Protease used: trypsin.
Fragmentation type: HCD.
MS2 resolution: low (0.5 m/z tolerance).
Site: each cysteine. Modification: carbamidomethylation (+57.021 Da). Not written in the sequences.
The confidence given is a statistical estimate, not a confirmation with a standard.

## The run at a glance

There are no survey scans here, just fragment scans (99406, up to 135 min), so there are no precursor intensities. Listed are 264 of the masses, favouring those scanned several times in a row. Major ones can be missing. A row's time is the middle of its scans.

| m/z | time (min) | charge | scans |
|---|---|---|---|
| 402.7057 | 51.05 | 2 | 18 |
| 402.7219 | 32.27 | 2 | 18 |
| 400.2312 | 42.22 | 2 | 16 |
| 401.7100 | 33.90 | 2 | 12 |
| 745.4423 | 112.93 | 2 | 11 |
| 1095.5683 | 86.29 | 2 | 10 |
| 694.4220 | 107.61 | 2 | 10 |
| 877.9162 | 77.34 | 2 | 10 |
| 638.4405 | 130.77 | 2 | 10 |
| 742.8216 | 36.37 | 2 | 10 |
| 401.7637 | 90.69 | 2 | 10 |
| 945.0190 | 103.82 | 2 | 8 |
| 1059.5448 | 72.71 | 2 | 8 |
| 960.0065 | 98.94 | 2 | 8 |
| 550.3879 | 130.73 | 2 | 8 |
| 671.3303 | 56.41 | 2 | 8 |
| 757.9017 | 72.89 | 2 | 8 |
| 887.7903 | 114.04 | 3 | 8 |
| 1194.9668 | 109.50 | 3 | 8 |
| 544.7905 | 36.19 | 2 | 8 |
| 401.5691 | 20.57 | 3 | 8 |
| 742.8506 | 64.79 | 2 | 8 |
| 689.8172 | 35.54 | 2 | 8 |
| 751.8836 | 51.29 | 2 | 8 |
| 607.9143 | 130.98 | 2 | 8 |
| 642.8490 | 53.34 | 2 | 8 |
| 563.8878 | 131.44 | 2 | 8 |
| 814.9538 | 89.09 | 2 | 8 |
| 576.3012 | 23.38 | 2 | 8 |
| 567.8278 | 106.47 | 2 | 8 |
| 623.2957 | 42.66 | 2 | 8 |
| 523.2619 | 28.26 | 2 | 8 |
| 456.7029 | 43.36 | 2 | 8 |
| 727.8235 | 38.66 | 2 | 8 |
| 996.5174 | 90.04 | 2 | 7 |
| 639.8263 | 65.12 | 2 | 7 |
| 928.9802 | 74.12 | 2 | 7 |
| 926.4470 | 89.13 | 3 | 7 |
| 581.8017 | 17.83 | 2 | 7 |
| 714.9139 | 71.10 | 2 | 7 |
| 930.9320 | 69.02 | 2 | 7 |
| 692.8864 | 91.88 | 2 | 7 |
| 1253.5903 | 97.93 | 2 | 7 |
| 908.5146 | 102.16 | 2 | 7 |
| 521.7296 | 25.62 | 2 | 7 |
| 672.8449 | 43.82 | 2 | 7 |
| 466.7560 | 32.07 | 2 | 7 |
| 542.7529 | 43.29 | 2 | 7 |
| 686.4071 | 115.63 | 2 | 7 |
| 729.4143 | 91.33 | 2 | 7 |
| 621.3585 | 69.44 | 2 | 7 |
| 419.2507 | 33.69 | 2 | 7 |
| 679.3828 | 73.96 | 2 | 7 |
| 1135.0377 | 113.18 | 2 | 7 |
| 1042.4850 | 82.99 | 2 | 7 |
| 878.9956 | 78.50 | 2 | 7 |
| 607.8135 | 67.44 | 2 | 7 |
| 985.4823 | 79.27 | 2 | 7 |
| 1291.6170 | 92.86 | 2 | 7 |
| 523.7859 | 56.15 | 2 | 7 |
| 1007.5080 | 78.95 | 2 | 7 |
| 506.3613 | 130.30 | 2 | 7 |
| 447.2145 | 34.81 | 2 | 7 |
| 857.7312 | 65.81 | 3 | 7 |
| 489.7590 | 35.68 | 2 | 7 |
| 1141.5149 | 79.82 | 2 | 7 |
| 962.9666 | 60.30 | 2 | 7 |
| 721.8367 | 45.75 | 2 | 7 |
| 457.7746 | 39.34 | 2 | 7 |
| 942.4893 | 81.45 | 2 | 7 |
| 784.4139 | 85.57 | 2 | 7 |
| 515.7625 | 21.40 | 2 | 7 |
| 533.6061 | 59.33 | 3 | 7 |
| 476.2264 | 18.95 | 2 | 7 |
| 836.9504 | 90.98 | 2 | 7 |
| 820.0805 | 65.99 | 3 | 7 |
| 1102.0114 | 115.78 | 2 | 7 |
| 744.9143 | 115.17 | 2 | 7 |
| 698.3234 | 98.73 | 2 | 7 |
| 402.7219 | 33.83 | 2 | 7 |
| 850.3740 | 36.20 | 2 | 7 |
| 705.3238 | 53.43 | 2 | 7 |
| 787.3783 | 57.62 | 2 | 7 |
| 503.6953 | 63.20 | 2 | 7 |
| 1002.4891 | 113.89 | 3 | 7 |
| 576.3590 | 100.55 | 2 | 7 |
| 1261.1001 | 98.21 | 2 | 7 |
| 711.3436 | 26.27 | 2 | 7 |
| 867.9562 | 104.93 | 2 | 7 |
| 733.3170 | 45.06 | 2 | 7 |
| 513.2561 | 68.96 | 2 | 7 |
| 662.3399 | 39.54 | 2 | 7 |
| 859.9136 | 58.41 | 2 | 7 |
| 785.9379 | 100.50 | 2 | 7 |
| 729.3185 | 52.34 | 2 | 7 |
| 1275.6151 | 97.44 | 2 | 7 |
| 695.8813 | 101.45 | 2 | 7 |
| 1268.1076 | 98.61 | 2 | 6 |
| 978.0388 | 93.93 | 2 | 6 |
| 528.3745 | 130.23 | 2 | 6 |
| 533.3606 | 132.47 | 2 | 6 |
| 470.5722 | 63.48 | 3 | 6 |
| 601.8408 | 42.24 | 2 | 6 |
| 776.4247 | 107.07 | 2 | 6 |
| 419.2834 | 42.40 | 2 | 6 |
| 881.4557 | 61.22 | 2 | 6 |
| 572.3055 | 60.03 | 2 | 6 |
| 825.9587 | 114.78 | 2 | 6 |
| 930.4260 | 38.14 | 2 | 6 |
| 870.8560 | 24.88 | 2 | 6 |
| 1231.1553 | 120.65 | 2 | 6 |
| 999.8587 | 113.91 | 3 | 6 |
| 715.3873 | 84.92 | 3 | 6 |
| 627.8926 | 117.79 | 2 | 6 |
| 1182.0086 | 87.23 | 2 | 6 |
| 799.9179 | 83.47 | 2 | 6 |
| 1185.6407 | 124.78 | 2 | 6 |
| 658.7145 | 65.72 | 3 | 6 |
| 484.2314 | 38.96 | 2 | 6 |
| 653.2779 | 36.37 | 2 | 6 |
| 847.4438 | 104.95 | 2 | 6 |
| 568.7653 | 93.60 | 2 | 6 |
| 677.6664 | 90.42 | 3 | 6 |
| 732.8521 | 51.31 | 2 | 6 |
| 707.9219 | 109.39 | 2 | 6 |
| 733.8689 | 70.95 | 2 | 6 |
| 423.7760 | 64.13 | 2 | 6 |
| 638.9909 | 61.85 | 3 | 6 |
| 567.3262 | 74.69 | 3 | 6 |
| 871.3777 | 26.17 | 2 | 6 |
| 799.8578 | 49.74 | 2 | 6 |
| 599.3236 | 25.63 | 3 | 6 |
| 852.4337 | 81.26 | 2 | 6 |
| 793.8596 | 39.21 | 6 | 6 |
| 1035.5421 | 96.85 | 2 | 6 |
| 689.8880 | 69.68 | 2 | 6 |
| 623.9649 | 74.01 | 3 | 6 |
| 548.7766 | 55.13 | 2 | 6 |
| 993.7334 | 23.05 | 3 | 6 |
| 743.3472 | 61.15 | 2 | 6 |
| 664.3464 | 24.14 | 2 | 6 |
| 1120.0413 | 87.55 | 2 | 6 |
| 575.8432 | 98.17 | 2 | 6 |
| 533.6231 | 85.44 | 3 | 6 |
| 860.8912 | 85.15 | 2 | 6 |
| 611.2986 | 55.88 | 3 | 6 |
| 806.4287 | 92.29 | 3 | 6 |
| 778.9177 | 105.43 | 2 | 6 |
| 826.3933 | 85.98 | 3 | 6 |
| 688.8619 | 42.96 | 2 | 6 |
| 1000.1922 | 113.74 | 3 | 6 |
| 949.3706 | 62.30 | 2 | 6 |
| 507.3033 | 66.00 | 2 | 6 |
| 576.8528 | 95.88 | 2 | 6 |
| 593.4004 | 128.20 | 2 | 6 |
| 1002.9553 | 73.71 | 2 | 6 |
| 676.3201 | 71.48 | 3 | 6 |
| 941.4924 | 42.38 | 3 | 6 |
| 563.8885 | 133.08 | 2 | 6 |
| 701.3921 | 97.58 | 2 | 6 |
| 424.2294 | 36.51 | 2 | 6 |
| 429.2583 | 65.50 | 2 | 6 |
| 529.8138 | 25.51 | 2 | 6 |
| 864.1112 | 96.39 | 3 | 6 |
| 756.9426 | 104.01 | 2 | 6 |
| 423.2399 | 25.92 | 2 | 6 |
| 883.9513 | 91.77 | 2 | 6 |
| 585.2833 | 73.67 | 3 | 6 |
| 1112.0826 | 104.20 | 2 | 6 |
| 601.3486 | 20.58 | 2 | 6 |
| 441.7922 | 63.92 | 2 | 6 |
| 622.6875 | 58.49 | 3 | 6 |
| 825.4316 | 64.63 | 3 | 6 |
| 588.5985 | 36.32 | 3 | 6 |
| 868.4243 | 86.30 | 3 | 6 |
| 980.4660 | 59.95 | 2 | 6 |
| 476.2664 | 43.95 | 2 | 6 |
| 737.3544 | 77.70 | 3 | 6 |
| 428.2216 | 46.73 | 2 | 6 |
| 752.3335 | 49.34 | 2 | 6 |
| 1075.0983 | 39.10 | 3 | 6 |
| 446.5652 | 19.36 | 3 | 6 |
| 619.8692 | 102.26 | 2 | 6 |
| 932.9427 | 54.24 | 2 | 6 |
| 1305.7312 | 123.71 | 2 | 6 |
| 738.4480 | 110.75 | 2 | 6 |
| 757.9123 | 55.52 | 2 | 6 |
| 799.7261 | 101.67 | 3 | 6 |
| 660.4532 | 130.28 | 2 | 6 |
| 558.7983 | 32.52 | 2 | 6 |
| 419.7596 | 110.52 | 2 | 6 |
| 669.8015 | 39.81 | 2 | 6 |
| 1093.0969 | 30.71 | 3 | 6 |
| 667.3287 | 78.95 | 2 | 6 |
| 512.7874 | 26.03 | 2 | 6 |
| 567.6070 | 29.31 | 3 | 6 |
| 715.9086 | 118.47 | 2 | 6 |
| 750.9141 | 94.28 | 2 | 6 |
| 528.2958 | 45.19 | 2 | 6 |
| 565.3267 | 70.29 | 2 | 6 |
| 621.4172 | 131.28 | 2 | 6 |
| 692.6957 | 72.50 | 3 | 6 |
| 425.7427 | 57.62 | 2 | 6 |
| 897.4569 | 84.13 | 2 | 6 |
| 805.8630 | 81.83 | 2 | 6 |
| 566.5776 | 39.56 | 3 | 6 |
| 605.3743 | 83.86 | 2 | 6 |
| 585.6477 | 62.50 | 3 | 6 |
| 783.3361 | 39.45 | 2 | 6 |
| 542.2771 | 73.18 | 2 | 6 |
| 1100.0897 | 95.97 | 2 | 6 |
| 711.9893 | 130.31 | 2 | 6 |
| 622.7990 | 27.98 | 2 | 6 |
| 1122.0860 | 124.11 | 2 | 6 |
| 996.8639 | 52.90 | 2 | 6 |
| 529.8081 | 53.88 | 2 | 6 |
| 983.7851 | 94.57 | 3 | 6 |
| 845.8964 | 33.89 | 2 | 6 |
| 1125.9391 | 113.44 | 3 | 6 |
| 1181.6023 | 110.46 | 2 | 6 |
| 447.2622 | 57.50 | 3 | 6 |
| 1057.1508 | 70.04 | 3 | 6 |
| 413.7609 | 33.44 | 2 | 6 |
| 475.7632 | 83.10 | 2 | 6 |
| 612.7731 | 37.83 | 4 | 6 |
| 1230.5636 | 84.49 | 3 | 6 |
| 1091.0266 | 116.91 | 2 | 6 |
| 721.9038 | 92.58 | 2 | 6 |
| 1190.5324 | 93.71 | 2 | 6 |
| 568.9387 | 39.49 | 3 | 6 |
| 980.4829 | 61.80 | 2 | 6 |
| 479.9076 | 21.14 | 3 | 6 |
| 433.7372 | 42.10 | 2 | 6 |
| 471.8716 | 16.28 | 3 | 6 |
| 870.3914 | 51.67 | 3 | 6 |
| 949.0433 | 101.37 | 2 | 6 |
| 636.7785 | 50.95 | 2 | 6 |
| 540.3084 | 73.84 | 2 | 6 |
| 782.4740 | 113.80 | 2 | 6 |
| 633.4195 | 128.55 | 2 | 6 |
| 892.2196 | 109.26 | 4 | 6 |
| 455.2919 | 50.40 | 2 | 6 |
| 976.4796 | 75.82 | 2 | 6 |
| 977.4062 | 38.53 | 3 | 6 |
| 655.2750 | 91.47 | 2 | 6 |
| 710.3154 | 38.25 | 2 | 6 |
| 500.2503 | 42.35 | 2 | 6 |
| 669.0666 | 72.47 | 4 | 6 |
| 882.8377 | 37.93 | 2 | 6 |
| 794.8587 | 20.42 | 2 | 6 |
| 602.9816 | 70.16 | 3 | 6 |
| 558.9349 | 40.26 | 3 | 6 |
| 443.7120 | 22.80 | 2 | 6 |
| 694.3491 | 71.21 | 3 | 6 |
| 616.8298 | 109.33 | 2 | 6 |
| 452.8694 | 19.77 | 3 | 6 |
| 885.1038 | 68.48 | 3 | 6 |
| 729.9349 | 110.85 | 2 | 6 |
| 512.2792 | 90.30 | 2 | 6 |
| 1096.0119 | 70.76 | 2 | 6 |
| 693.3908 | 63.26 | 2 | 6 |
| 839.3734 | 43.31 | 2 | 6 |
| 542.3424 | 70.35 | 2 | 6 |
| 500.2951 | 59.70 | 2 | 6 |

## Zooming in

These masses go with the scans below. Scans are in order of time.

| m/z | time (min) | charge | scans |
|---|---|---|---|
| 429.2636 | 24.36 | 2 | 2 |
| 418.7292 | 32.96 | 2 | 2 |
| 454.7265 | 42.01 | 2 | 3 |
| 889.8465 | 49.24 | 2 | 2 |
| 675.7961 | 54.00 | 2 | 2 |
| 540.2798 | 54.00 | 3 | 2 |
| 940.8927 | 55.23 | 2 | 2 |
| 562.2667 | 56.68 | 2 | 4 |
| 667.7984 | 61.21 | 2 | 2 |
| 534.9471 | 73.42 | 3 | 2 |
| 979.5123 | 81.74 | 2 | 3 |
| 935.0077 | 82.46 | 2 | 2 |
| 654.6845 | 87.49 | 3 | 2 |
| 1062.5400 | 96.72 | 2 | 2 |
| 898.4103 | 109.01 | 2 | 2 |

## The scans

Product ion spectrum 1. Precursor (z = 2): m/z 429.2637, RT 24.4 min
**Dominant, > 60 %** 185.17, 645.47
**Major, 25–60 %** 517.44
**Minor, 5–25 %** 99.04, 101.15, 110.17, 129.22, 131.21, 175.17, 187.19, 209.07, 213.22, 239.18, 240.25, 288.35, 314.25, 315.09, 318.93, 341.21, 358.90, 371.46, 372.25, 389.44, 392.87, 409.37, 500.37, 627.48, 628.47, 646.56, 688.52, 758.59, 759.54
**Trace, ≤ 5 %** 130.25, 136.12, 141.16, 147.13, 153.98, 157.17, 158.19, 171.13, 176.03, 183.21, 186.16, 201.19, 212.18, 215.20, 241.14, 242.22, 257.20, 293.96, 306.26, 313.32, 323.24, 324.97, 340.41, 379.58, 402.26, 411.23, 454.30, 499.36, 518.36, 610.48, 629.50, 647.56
Explained peaks: 175.17 y1, 288.35 y2, 389.44 y3, 517.44 y4, 645.47 y5, 758.59 y6, 213.22 b2, 341.21 b3, 157.17 y1-H2O, 499.36 y4-H2O, 500.37 y4-NH3, 627.48 y5-H2O, 628.47 y5-NH3, 314.25 y5-H2O²⁺, 185.17 a2, 313.32 a3, 518.36 y4 isotope, 629.50 y5-NH3 isotope, 646.56 y5 isotope, 759.54 y6 isotope
Peptide call: VIQQTIR (confidence 0.99)

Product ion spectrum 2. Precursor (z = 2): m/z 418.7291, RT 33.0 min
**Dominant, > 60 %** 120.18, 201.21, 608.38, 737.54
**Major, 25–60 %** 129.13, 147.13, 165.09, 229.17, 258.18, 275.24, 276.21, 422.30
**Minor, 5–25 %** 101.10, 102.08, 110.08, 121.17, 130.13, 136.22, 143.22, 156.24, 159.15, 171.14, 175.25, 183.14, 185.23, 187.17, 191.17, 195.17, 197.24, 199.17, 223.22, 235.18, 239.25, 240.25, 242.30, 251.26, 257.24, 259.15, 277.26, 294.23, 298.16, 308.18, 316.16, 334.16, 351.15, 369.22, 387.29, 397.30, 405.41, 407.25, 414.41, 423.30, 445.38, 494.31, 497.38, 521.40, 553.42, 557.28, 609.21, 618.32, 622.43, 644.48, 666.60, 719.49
Explained peaks: 147.13 y1, 275.24 y2, 422.30 y3, 521.40 y4, 608.38 y5, 737.54 y6, 369.22 y6²⁺, 229.17 b2, 316.16 b3, 129.13 y1-H2O, 257.24 y2-H2O, 258.18 y2-NH3, 298.16 b3-H2O, 397.30 b4-H2O, 201.21 a2, 387.29 a4, 120.18 imm. F, 423.30 y3 isotope, 609.21 y5 isotope
Peptide call: VESVFQK (confidence 0.99)

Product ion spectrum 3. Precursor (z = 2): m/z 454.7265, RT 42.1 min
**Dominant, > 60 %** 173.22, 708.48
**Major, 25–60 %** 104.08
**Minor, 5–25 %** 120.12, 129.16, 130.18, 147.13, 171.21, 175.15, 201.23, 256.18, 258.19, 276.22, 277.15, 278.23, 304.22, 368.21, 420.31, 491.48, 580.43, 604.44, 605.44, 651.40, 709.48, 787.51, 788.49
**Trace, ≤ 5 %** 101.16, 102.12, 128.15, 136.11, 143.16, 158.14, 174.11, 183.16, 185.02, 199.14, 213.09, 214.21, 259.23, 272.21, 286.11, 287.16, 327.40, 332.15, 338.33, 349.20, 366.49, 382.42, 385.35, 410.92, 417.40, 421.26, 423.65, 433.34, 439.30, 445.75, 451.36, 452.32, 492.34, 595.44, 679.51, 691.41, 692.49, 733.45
Explained peaks: 175.15 y1, 304.22 y2, 433.34 y3, 580.43 y4, 651.40 y5, 708.48 y6, 201.23 b2, 258.19 b3, 158.14 y1-NH3, 691.41 y6-NH3, 183.16 b2-H2O, 173.22 a2, 120.12 imm. F, 709.48 y6 isotope
Peptide call: SLGAFEER (confidence 0.95)

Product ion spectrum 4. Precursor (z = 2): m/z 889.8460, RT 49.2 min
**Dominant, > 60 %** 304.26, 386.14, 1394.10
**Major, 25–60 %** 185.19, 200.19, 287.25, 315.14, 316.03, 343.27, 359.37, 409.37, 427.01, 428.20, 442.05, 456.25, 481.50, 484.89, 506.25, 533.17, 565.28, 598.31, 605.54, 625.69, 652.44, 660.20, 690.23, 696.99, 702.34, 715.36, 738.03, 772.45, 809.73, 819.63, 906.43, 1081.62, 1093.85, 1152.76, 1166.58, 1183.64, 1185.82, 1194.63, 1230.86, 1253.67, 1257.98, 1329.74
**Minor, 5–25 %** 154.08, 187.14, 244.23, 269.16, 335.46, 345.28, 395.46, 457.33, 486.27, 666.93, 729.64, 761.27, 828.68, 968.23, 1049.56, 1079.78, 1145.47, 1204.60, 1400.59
Explained peaks: none made
Peptide call: no confident match

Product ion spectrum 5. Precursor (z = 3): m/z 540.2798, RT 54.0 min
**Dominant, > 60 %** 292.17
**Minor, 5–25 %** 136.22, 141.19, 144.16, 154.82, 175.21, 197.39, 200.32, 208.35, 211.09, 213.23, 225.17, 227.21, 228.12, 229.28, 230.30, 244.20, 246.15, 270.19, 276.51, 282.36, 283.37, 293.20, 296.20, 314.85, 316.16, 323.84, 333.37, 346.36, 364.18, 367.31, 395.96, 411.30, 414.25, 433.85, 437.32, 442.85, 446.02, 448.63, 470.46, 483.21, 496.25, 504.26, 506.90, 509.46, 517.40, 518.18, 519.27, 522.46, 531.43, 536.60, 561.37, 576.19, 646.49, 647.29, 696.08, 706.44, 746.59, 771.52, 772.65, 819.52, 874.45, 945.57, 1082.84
Explained peaks: 175.21 y1, 333.37 y3, 517.40 y5, 646.49 y6, 945.57 y9, 414.25 b3, 561.37 b4, 874.45 b7
Peptide call: RQEM[+15.9949]IEAVEALGTR (confidence 0.99)

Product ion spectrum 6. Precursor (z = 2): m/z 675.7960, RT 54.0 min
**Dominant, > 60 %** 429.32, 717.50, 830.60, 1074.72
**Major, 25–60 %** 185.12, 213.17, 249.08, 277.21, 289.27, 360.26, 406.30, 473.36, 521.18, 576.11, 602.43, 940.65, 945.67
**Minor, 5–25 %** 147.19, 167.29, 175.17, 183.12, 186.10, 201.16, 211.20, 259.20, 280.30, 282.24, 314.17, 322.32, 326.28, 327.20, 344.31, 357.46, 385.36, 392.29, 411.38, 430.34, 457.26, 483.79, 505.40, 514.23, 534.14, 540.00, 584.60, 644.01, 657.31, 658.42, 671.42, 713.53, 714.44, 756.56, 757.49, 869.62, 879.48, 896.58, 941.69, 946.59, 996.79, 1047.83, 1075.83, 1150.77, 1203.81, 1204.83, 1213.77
Explained peaks: 175.17 y1, 289.27 y3, 360.26 y4, 473.36 y5, 602.43 y6, 717.50 y7, 830.60 y8, 945.67 y9, 1074.72 y10, 1203.81 y11, 277.21 b2, 406.30 b3, 521.18 b4, 259.20 b2-H2O, 249.08 a2, 946.59 y9 isotope, 1075.83 y10 isotope
Peptide call: M[+15.9949]EEDLDEIAGGR (confidence 0.99)

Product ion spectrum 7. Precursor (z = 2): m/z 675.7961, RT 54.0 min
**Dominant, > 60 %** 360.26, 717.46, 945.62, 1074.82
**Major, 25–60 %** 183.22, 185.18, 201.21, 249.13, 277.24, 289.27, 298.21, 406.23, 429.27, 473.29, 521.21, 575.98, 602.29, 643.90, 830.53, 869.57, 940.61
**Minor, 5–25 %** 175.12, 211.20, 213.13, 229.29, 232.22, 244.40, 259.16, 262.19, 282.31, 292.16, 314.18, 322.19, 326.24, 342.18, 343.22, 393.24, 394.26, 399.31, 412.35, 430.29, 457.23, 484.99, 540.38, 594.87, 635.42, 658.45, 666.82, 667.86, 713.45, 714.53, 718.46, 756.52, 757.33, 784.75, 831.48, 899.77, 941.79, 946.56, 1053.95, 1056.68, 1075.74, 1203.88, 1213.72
Same precursor as scan 6 and at about the same time. Shared peaks include that scan's b4, y1, y3, y4, y5, y7, y8 and y9.
Explained peaks: 175.12 y1, 232.22 y2, 289.27 y3, 360.26 y4, 473.29 y5, 717.46 y7, 830.53 y8, 945.62 y9, 277.24 b2, 406.23 b3, 521.21 b4, 342.18 y4-H2O, 343.22 y4-NH3, 259.16 b2-H2O, 249.13 a2, 602.29 y6 or y11²⁺, 666.82 p-H2O²⁺, 718.46 y7 isotope, 831.48 y8 isotope, 946.56 y9 isotope
Peptide call: M[+15.9949]EEDLDEIAGGR (confidence 0.99)

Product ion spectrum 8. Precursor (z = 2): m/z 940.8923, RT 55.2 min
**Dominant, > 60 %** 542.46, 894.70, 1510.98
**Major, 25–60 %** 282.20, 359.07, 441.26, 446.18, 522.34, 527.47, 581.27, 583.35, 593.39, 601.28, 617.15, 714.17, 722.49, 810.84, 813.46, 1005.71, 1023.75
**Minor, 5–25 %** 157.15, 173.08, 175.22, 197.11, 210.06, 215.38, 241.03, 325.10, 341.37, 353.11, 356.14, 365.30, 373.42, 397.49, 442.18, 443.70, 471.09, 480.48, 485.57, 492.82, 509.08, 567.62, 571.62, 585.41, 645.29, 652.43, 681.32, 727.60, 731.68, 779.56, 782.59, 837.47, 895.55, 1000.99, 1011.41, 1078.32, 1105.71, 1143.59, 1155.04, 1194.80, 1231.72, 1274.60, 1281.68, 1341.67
Explained peaks: 175.22 y1, 522.34 y4, 593.39 y5, 722.49 y6, 837.47 y7, 894.70 y8, 1023.75 y9, 1281.68 y11, 727.60 y13²⁺, 1510.98 y14, 485.57 b5, 583.35 b6-NH3, 1341.67 b13-H2O, 215.38 a2, 895.55 y8 isotope
Peptide call: ELQGGDEEEGDEAEAFR (confidence 0.99)

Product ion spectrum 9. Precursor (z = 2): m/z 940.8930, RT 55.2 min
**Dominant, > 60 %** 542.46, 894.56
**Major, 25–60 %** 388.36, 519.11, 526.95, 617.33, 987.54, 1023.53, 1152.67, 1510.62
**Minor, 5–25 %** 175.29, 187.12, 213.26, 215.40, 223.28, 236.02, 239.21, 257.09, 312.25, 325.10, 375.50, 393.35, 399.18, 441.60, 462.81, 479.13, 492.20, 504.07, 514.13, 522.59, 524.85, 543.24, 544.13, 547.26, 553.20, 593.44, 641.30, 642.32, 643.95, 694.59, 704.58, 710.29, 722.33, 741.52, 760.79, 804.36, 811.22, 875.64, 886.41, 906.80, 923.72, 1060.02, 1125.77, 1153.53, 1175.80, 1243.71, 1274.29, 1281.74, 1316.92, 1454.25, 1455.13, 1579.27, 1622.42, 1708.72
Same precursor as scan 8 and at about the same time. The peaks in common include that scan's y1, y4, y5, y6, y8, y9, y11 and y14.
Explained peaks: 175.29 y1, 393.35 y3, 522.59 y4, 593.44 y5, 722.33 y6, 894.56 y8, 1023.53 y9, 1152.67 y10, 1281.74 y11, 1510.62 y14, 987.54 b9, 215.40 a2, 1153.53 y10 isotope
Peptide call: ELQGGDEEEGDEAEAFR (confidence 0.99)

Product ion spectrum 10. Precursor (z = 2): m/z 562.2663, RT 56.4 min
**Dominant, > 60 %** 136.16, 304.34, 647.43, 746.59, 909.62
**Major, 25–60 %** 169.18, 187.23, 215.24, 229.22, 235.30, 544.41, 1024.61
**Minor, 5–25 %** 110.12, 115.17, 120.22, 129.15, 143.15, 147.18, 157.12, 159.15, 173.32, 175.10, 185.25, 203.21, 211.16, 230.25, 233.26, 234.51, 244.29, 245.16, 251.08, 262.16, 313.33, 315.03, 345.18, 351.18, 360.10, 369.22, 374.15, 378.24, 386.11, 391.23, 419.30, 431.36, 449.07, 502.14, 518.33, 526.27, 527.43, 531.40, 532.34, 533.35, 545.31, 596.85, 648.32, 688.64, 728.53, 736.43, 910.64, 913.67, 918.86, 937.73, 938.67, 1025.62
Explained peaks: 175.10 y1, 304.34 y2, 419.30 y3, 532.34 y4, 647.43 y5, 746.59 y6, 374.15 y6²⁺, 909.62 y7, 1024.61 y8, 215.24 b2, 378.24 b3, 187.23 a2, 136.16 imm. Y, 533.35 y4 isotope, 648.32 y5 isotope, 910.64 y7 isotope, 1025.62 y8 isotope
Peptide call: VDYVDLDER (confidence 0.99)

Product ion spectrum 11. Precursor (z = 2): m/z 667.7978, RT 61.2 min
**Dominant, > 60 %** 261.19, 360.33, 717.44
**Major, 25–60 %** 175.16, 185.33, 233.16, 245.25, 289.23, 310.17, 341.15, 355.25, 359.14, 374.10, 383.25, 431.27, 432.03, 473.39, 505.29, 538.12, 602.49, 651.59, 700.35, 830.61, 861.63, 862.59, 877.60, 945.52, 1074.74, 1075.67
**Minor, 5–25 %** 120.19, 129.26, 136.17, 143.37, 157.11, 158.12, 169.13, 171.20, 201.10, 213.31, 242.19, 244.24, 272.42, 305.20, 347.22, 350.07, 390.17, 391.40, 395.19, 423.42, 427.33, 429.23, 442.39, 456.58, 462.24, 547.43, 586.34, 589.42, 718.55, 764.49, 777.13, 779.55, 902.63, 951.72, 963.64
Against scan 6, this peptide measures about 16.00 Da lighter. Shared peaks include scan 6's y1, y3, y4, y5, y7, y8, y9 and y10. Moved by the same mass: that scan's b2 to 261.19, b3 to 390.17, b4 to 505.29.
Explained peaks: 175.16 y1, 289.23 y3, 360.33 y4, 473.39 y5, 717.44 y7, 359.14 y7²⁺, 830.61 y8, 945.52 y9, 1074.74 y10, 538.12 y10²⁺, 261.19 b2, 390.17 b3, 505.29 b4, 157.11 y1-H2O, 233.16 a2, 602.49 y6 or y11²⁺, 718.55 y7 isotope, 1075.67 y10 isotope
Peptide call: MEEDLDEIAGGR (confidence 0.99)

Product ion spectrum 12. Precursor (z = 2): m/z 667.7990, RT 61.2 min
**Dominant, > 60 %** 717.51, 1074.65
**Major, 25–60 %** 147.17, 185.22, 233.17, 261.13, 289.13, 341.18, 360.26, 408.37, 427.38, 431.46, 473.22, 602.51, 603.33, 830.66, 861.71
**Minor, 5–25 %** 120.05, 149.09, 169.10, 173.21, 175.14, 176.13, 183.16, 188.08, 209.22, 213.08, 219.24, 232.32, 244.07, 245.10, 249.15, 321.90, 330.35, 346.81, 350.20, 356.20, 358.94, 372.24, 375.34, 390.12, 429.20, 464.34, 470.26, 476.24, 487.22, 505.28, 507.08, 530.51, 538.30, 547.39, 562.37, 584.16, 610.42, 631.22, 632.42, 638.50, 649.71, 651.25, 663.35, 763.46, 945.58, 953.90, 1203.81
Same precursor as scan 11 and at about the same time. The peaks in common include that scan's y1, y3, y4, y5, y7, y8, y9 and y10.
Explained peaks: 175.14 y1, 232.32 y2, 289.13 y3, 360.26 y4, 473.22 y5, 602.51 y6, 717.51 y7, 830.66 y8, 945.58 y9, 1074.65 y10, 1203.81 y11, 261.13 b2, 390.12 b3, 505.28 b4, 372.24 b3-H2O, 487.22 b4-H2O, 233.17 a2, 603.33 y6 isotope
Peptide call: MEEDLDEIAGGR (confidence 0.99)

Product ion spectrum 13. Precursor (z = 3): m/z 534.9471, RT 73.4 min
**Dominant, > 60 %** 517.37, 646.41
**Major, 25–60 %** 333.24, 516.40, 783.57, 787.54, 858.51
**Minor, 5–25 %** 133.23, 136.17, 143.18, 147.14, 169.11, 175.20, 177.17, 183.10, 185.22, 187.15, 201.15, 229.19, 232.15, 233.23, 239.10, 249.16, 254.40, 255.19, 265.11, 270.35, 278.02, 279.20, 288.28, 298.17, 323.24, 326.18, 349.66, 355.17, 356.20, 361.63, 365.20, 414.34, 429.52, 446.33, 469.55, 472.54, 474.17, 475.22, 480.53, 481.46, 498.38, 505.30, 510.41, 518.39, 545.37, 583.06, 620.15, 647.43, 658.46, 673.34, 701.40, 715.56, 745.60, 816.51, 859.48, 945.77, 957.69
Against scan 5, this peptide measures about 16.00 Da lighter. The peaks in common include that scan's b3, y1, y3, y5 and y6. Shifted by that mass: scan 5's b4 to 545.37, b7 to 858.51.
Explained peaks: 175.20 y1, 333.24 y3, 446.33 y4, 517.37 y5, 646.41 y6, 745.60 y7, 816.51 y8, 143.18 b2²⁺, 414.34 b3, 545.37 b4, 658.46 b5, 787.54 b6, 858.51 b7, 518.39 y5 isotope, 647.43 y6 isotope, 859.48 b7 isotope
Peptide call: RQEMIEAVEALGTR (confidence 0.99)

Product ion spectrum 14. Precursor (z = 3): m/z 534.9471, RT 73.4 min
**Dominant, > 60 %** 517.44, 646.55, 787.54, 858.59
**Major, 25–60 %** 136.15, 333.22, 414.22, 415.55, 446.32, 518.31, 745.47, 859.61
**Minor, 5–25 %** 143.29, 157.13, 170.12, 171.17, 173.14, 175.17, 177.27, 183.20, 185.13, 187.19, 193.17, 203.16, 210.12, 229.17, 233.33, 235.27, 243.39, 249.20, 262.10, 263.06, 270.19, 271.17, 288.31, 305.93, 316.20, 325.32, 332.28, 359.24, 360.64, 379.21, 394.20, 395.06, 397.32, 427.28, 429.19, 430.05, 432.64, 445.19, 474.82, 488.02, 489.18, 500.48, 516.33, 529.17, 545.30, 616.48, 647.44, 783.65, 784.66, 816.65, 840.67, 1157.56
The same precursor as scan 13 and at about the same time. Recurring here: scan 13's b6, b7, y1, y3, y4, y5, y6 and y7.
Explained peaks: 175.17 y1, 333.22 y3, 446.32 y4, 517.44 y5, 646.55 y6, 745.47 y7, 143.29 b2²⁺, 414.22 b3, 545.30 b4, 787.54 b6, 394.20 b6²⁺, 858.59 b7, 1157.56 b10, 157.13 y1-H2O, 316.20 y3-NH3, 518.31 y5 isotope, 647.44 y6 isotope, 859.61 b7 isotope
Peptide call: RQEMIEAVEALGTR (confidence 0.99)

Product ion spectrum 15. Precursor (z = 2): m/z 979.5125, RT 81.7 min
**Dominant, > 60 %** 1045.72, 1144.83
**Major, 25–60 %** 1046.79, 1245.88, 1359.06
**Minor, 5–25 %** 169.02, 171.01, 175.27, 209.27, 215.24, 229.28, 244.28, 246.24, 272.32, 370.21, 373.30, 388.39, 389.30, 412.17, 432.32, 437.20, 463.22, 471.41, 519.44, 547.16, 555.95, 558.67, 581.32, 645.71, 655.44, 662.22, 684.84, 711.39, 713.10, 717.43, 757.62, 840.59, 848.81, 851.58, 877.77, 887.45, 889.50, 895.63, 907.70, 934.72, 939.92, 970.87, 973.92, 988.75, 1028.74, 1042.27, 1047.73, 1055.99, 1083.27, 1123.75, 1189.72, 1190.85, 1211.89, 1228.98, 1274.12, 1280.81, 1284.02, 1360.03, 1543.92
Explained peaks: 175.27 y1, 432.32 y3, 547.16 y4, 887.45 y7, 988.75 y8, 1045.72 y9, 1144.83 y10, 1245.88 y11, 1359.06 y12, 1543.92 y14, 1028.74 y9-NH3, 895.63 b9-H2O, 1280.81 b13-H2O, 215.24 a2, 1046.79 y9 isotope, 1360.03 y12 isotope
Peptide call: ELATGQLTVGTNLIDEQR (confidence 0.99)

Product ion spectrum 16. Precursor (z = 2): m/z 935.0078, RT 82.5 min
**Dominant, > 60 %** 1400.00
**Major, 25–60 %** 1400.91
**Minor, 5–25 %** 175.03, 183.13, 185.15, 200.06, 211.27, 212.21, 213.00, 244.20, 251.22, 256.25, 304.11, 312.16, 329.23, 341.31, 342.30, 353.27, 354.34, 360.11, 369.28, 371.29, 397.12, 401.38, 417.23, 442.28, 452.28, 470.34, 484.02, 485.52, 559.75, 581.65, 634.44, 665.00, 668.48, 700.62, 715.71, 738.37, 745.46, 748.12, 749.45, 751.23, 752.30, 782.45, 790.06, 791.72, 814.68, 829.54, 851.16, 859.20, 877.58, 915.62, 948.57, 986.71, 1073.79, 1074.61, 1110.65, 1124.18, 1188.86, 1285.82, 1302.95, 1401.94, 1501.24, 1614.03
Explained peaks: 304.11 y2, 417.23 y3, 715.71 y6, 814.68 y7, 915.62 y8, 986.71 y9, 1073.79 y10, 1188.86 y11, 1302.95 y12, 1400.00 y13, 700.62 y13²⁺, 1501.24 y14, 751.23 y14²⁺, 1614.03 y15, 256.25 b3, 369.28 b4, 470.34 b5, 1285.82 y12-NH3, 452.28 b5-H2O, 341.31 a4, 442.28 a5, 1074.61 y10 isotope, 1400.91 y13 isotope
Peptide call: VGVLTPNDSATVQAVIER (confidence 0.99)

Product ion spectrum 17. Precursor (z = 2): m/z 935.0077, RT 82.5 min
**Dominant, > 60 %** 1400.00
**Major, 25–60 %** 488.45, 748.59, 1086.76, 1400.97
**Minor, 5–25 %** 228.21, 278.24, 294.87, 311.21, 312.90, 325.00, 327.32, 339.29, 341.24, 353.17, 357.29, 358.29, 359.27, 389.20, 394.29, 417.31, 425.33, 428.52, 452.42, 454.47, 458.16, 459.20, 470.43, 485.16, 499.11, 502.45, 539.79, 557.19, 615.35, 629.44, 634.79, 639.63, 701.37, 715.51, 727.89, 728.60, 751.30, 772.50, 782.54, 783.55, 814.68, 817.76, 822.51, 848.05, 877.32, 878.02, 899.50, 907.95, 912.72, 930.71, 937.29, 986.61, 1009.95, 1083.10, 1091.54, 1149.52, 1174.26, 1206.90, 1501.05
Same precursor as scan 16 and at about the same time. Recurring here: that scan's b5, y3, y6, y7, y9, y13, y14 and y14²⁺.
Explained peaks: 417.31 y3, 715.51 y6, 814.68 y7, 986.61 y9, 1400.00 y13, 1501.05 y14, 751.30 y14²⁺, 470.43 b5, 452.42 b5-H2O, 228.21 a3, 341.24 a4, 1400.97 y13 isotope
Peptide call: VGVLTPNDSATVQAVIER (confidence 0.90)

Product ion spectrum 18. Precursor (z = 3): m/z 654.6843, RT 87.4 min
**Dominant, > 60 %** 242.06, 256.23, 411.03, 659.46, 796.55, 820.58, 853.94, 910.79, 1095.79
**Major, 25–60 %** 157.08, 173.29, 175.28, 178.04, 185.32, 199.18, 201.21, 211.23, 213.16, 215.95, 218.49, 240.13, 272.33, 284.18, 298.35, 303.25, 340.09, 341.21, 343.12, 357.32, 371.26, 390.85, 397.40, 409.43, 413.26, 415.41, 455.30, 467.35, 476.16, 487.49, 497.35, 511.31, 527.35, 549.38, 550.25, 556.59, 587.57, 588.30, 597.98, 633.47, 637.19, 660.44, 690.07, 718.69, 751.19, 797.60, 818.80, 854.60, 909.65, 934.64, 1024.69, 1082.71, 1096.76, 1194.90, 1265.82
Explained peaks: 175.28 y1, 303.25 y3, 487.49 y5, 659.46 y7, 796.55 y8, 909.65 y9, 1024.69 y10, 1095.79 y11, 1194.90 y12, 597.98 y12²⁺, 1265.82 y13, 633.47 y13²⁺, 690.07 y14²⁺, 718.69 y15²⁺, 818.80 y17²⁺, 910.79 y19²⁺, 256.23 b3, 357.32 y4-NH3, 527.35 b6 or b12²⁺, 660.44 y7 isotope, 797.60 y8 isotope, 1096.76 y11 isotope
Peptide call: AALAEAGLAVADLHGDLAGAR (confidence 0.99)

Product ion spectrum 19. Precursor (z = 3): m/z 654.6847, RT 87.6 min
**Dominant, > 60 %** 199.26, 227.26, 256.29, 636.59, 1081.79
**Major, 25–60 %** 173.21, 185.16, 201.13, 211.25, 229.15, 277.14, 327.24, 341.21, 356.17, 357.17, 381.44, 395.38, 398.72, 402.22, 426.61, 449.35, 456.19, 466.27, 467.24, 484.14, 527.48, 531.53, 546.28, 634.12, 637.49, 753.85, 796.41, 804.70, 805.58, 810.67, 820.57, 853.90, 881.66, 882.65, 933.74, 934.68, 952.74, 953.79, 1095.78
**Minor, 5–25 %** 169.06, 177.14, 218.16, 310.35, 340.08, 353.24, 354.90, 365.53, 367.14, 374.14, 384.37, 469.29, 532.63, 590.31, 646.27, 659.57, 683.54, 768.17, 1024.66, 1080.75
The same precursor as scan 18 and at about the same time. The peaks in common include that scan's b3, y7, y8, y10 and y11.
Explained peaks: 374.14 y4, 659.57 y7, 796.41 y8, 1024.66 y10, 1095.78 y11, 753.85 y16²⁺, 546.28 y17³⁺, 853.90 y18²⁺, 256.29 b3, 327.24 b4, 456.19 b5, 356.17 y4-H2O, 469.29 y5-H2O, 527.48 b12²⁺ or b6
Peptide call: AALAEAGLAVADLHGDLAGAR (confidence 0.99)

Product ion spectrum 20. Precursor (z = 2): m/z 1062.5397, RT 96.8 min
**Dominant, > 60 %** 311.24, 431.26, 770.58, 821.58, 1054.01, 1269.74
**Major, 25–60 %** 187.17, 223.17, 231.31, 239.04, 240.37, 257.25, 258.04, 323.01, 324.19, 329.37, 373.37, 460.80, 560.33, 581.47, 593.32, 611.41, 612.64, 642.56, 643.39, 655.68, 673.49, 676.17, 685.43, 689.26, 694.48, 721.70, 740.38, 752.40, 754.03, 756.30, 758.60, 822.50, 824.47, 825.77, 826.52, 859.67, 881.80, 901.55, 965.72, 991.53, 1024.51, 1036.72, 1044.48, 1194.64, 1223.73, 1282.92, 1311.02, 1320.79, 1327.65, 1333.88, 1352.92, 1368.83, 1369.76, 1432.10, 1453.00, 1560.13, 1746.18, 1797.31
Explained peaks: 821.58 y7, 1269.74 y11, 1368.83 y12, 1797.31 y16, 257.25 b2, 643.39 b6, 756.30 b7, 240.37 b2-NH3, 311.24 b3-NH3, 1054.01 p-H2O²⁺, 822.50 y7 isotope, 1369.76 y12 isotope
Peptide call: QQASDLIVSFTLPQNSGYR (confidence 0.90)

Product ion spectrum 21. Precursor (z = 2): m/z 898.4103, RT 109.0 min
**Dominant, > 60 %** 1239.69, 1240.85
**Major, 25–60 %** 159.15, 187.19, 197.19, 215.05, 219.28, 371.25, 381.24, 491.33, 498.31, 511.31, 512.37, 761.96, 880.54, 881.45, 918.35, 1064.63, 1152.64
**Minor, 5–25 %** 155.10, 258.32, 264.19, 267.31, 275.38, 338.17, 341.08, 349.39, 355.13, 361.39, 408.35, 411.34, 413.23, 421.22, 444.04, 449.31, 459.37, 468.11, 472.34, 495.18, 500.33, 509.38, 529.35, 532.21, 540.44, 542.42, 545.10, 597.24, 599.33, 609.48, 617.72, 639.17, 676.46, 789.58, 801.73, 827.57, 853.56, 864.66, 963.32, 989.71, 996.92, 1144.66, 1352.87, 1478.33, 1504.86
Explained peaks: 361.39 y3, 918.35 y8, 1152.64 y10, 1239.69 y11, 1352.87 y12, 258.32 b3, 444.04 b4, 472.34 y4-H2O, 529.35 a5, 789.58 y7 or b7-H2O, 989.71 y9 or b9-H2O, 159.15 imm. W
Peptide call: AGEWISYAEDALEEGR (confidence 0.99)

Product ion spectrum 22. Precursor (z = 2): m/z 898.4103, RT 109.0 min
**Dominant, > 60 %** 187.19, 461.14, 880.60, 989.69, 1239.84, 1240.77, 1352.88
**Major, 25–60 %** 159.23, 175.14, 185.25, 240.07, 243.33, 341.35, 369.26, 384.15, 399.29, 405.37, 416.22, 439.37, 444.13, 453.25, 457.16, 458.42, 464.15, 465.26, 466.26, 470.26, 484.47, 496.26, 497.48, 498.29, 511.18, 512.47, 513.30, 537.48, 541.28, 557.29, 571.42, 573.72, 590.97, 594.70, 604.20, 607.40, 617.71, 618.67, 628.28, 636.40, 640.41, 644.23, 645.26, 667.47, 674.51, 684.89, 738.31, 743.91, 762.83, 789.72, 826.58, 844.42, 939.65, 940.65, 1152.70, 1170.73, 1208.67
The same precursor as scan 21 and at about the same time. Recurring here: scan 21's b4, y10, y11 and y12.
Explained peaks: 175.14 y1, 674.51 y6, 789.72 y7, 989.69 y9, 1152.70 y10, 1239.84 y11, 1352.88 y12, 444.13 b4, 557.29 b5, 644.23 b6, 240.07 b3-H2O, 159.23 imm. W, 1240.77 y11 isotope
Peptide call: AGEWISYAEDALEEGR (confidence 0.90)

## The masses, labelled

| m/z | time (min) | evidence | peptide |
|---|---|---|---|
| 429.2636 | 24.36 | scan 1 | VIQQTIR |
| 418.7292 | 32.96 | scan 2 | VESVFQK |
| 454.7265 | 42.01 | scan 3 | SLGAFEER |
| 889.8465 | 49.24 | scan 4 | not assigned |
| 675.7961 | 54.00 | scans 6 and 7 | M[+15.9949]EEDLDEIAGGR |
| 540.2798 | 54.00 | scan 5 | RQEM[+15.9949]IEAVEALGTR |
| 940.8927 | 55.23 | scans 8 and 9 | ELQGGDEEEGDEAEAFR |
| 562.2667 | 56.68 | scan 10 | VDYVDLDER |
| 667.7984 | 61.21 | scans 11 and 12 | MEEDLDEIAGGR |
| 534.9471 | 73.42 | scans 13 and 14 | RQEMIEAVEALGTR |
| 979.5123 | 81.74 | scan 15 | ELATGQLTVGTNLIDEQR |
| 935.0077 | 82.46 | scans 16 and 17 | VGVLTPNDSATVQAVIER |
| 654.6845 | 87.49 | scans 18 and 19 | AALAEAGLAVADLHGDLAGAR |
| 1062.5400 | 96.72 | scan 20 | QQASDLIVSFTLPQNSGYR |
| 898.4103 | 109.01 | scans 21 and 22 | AGEWISYAEDALEEGR |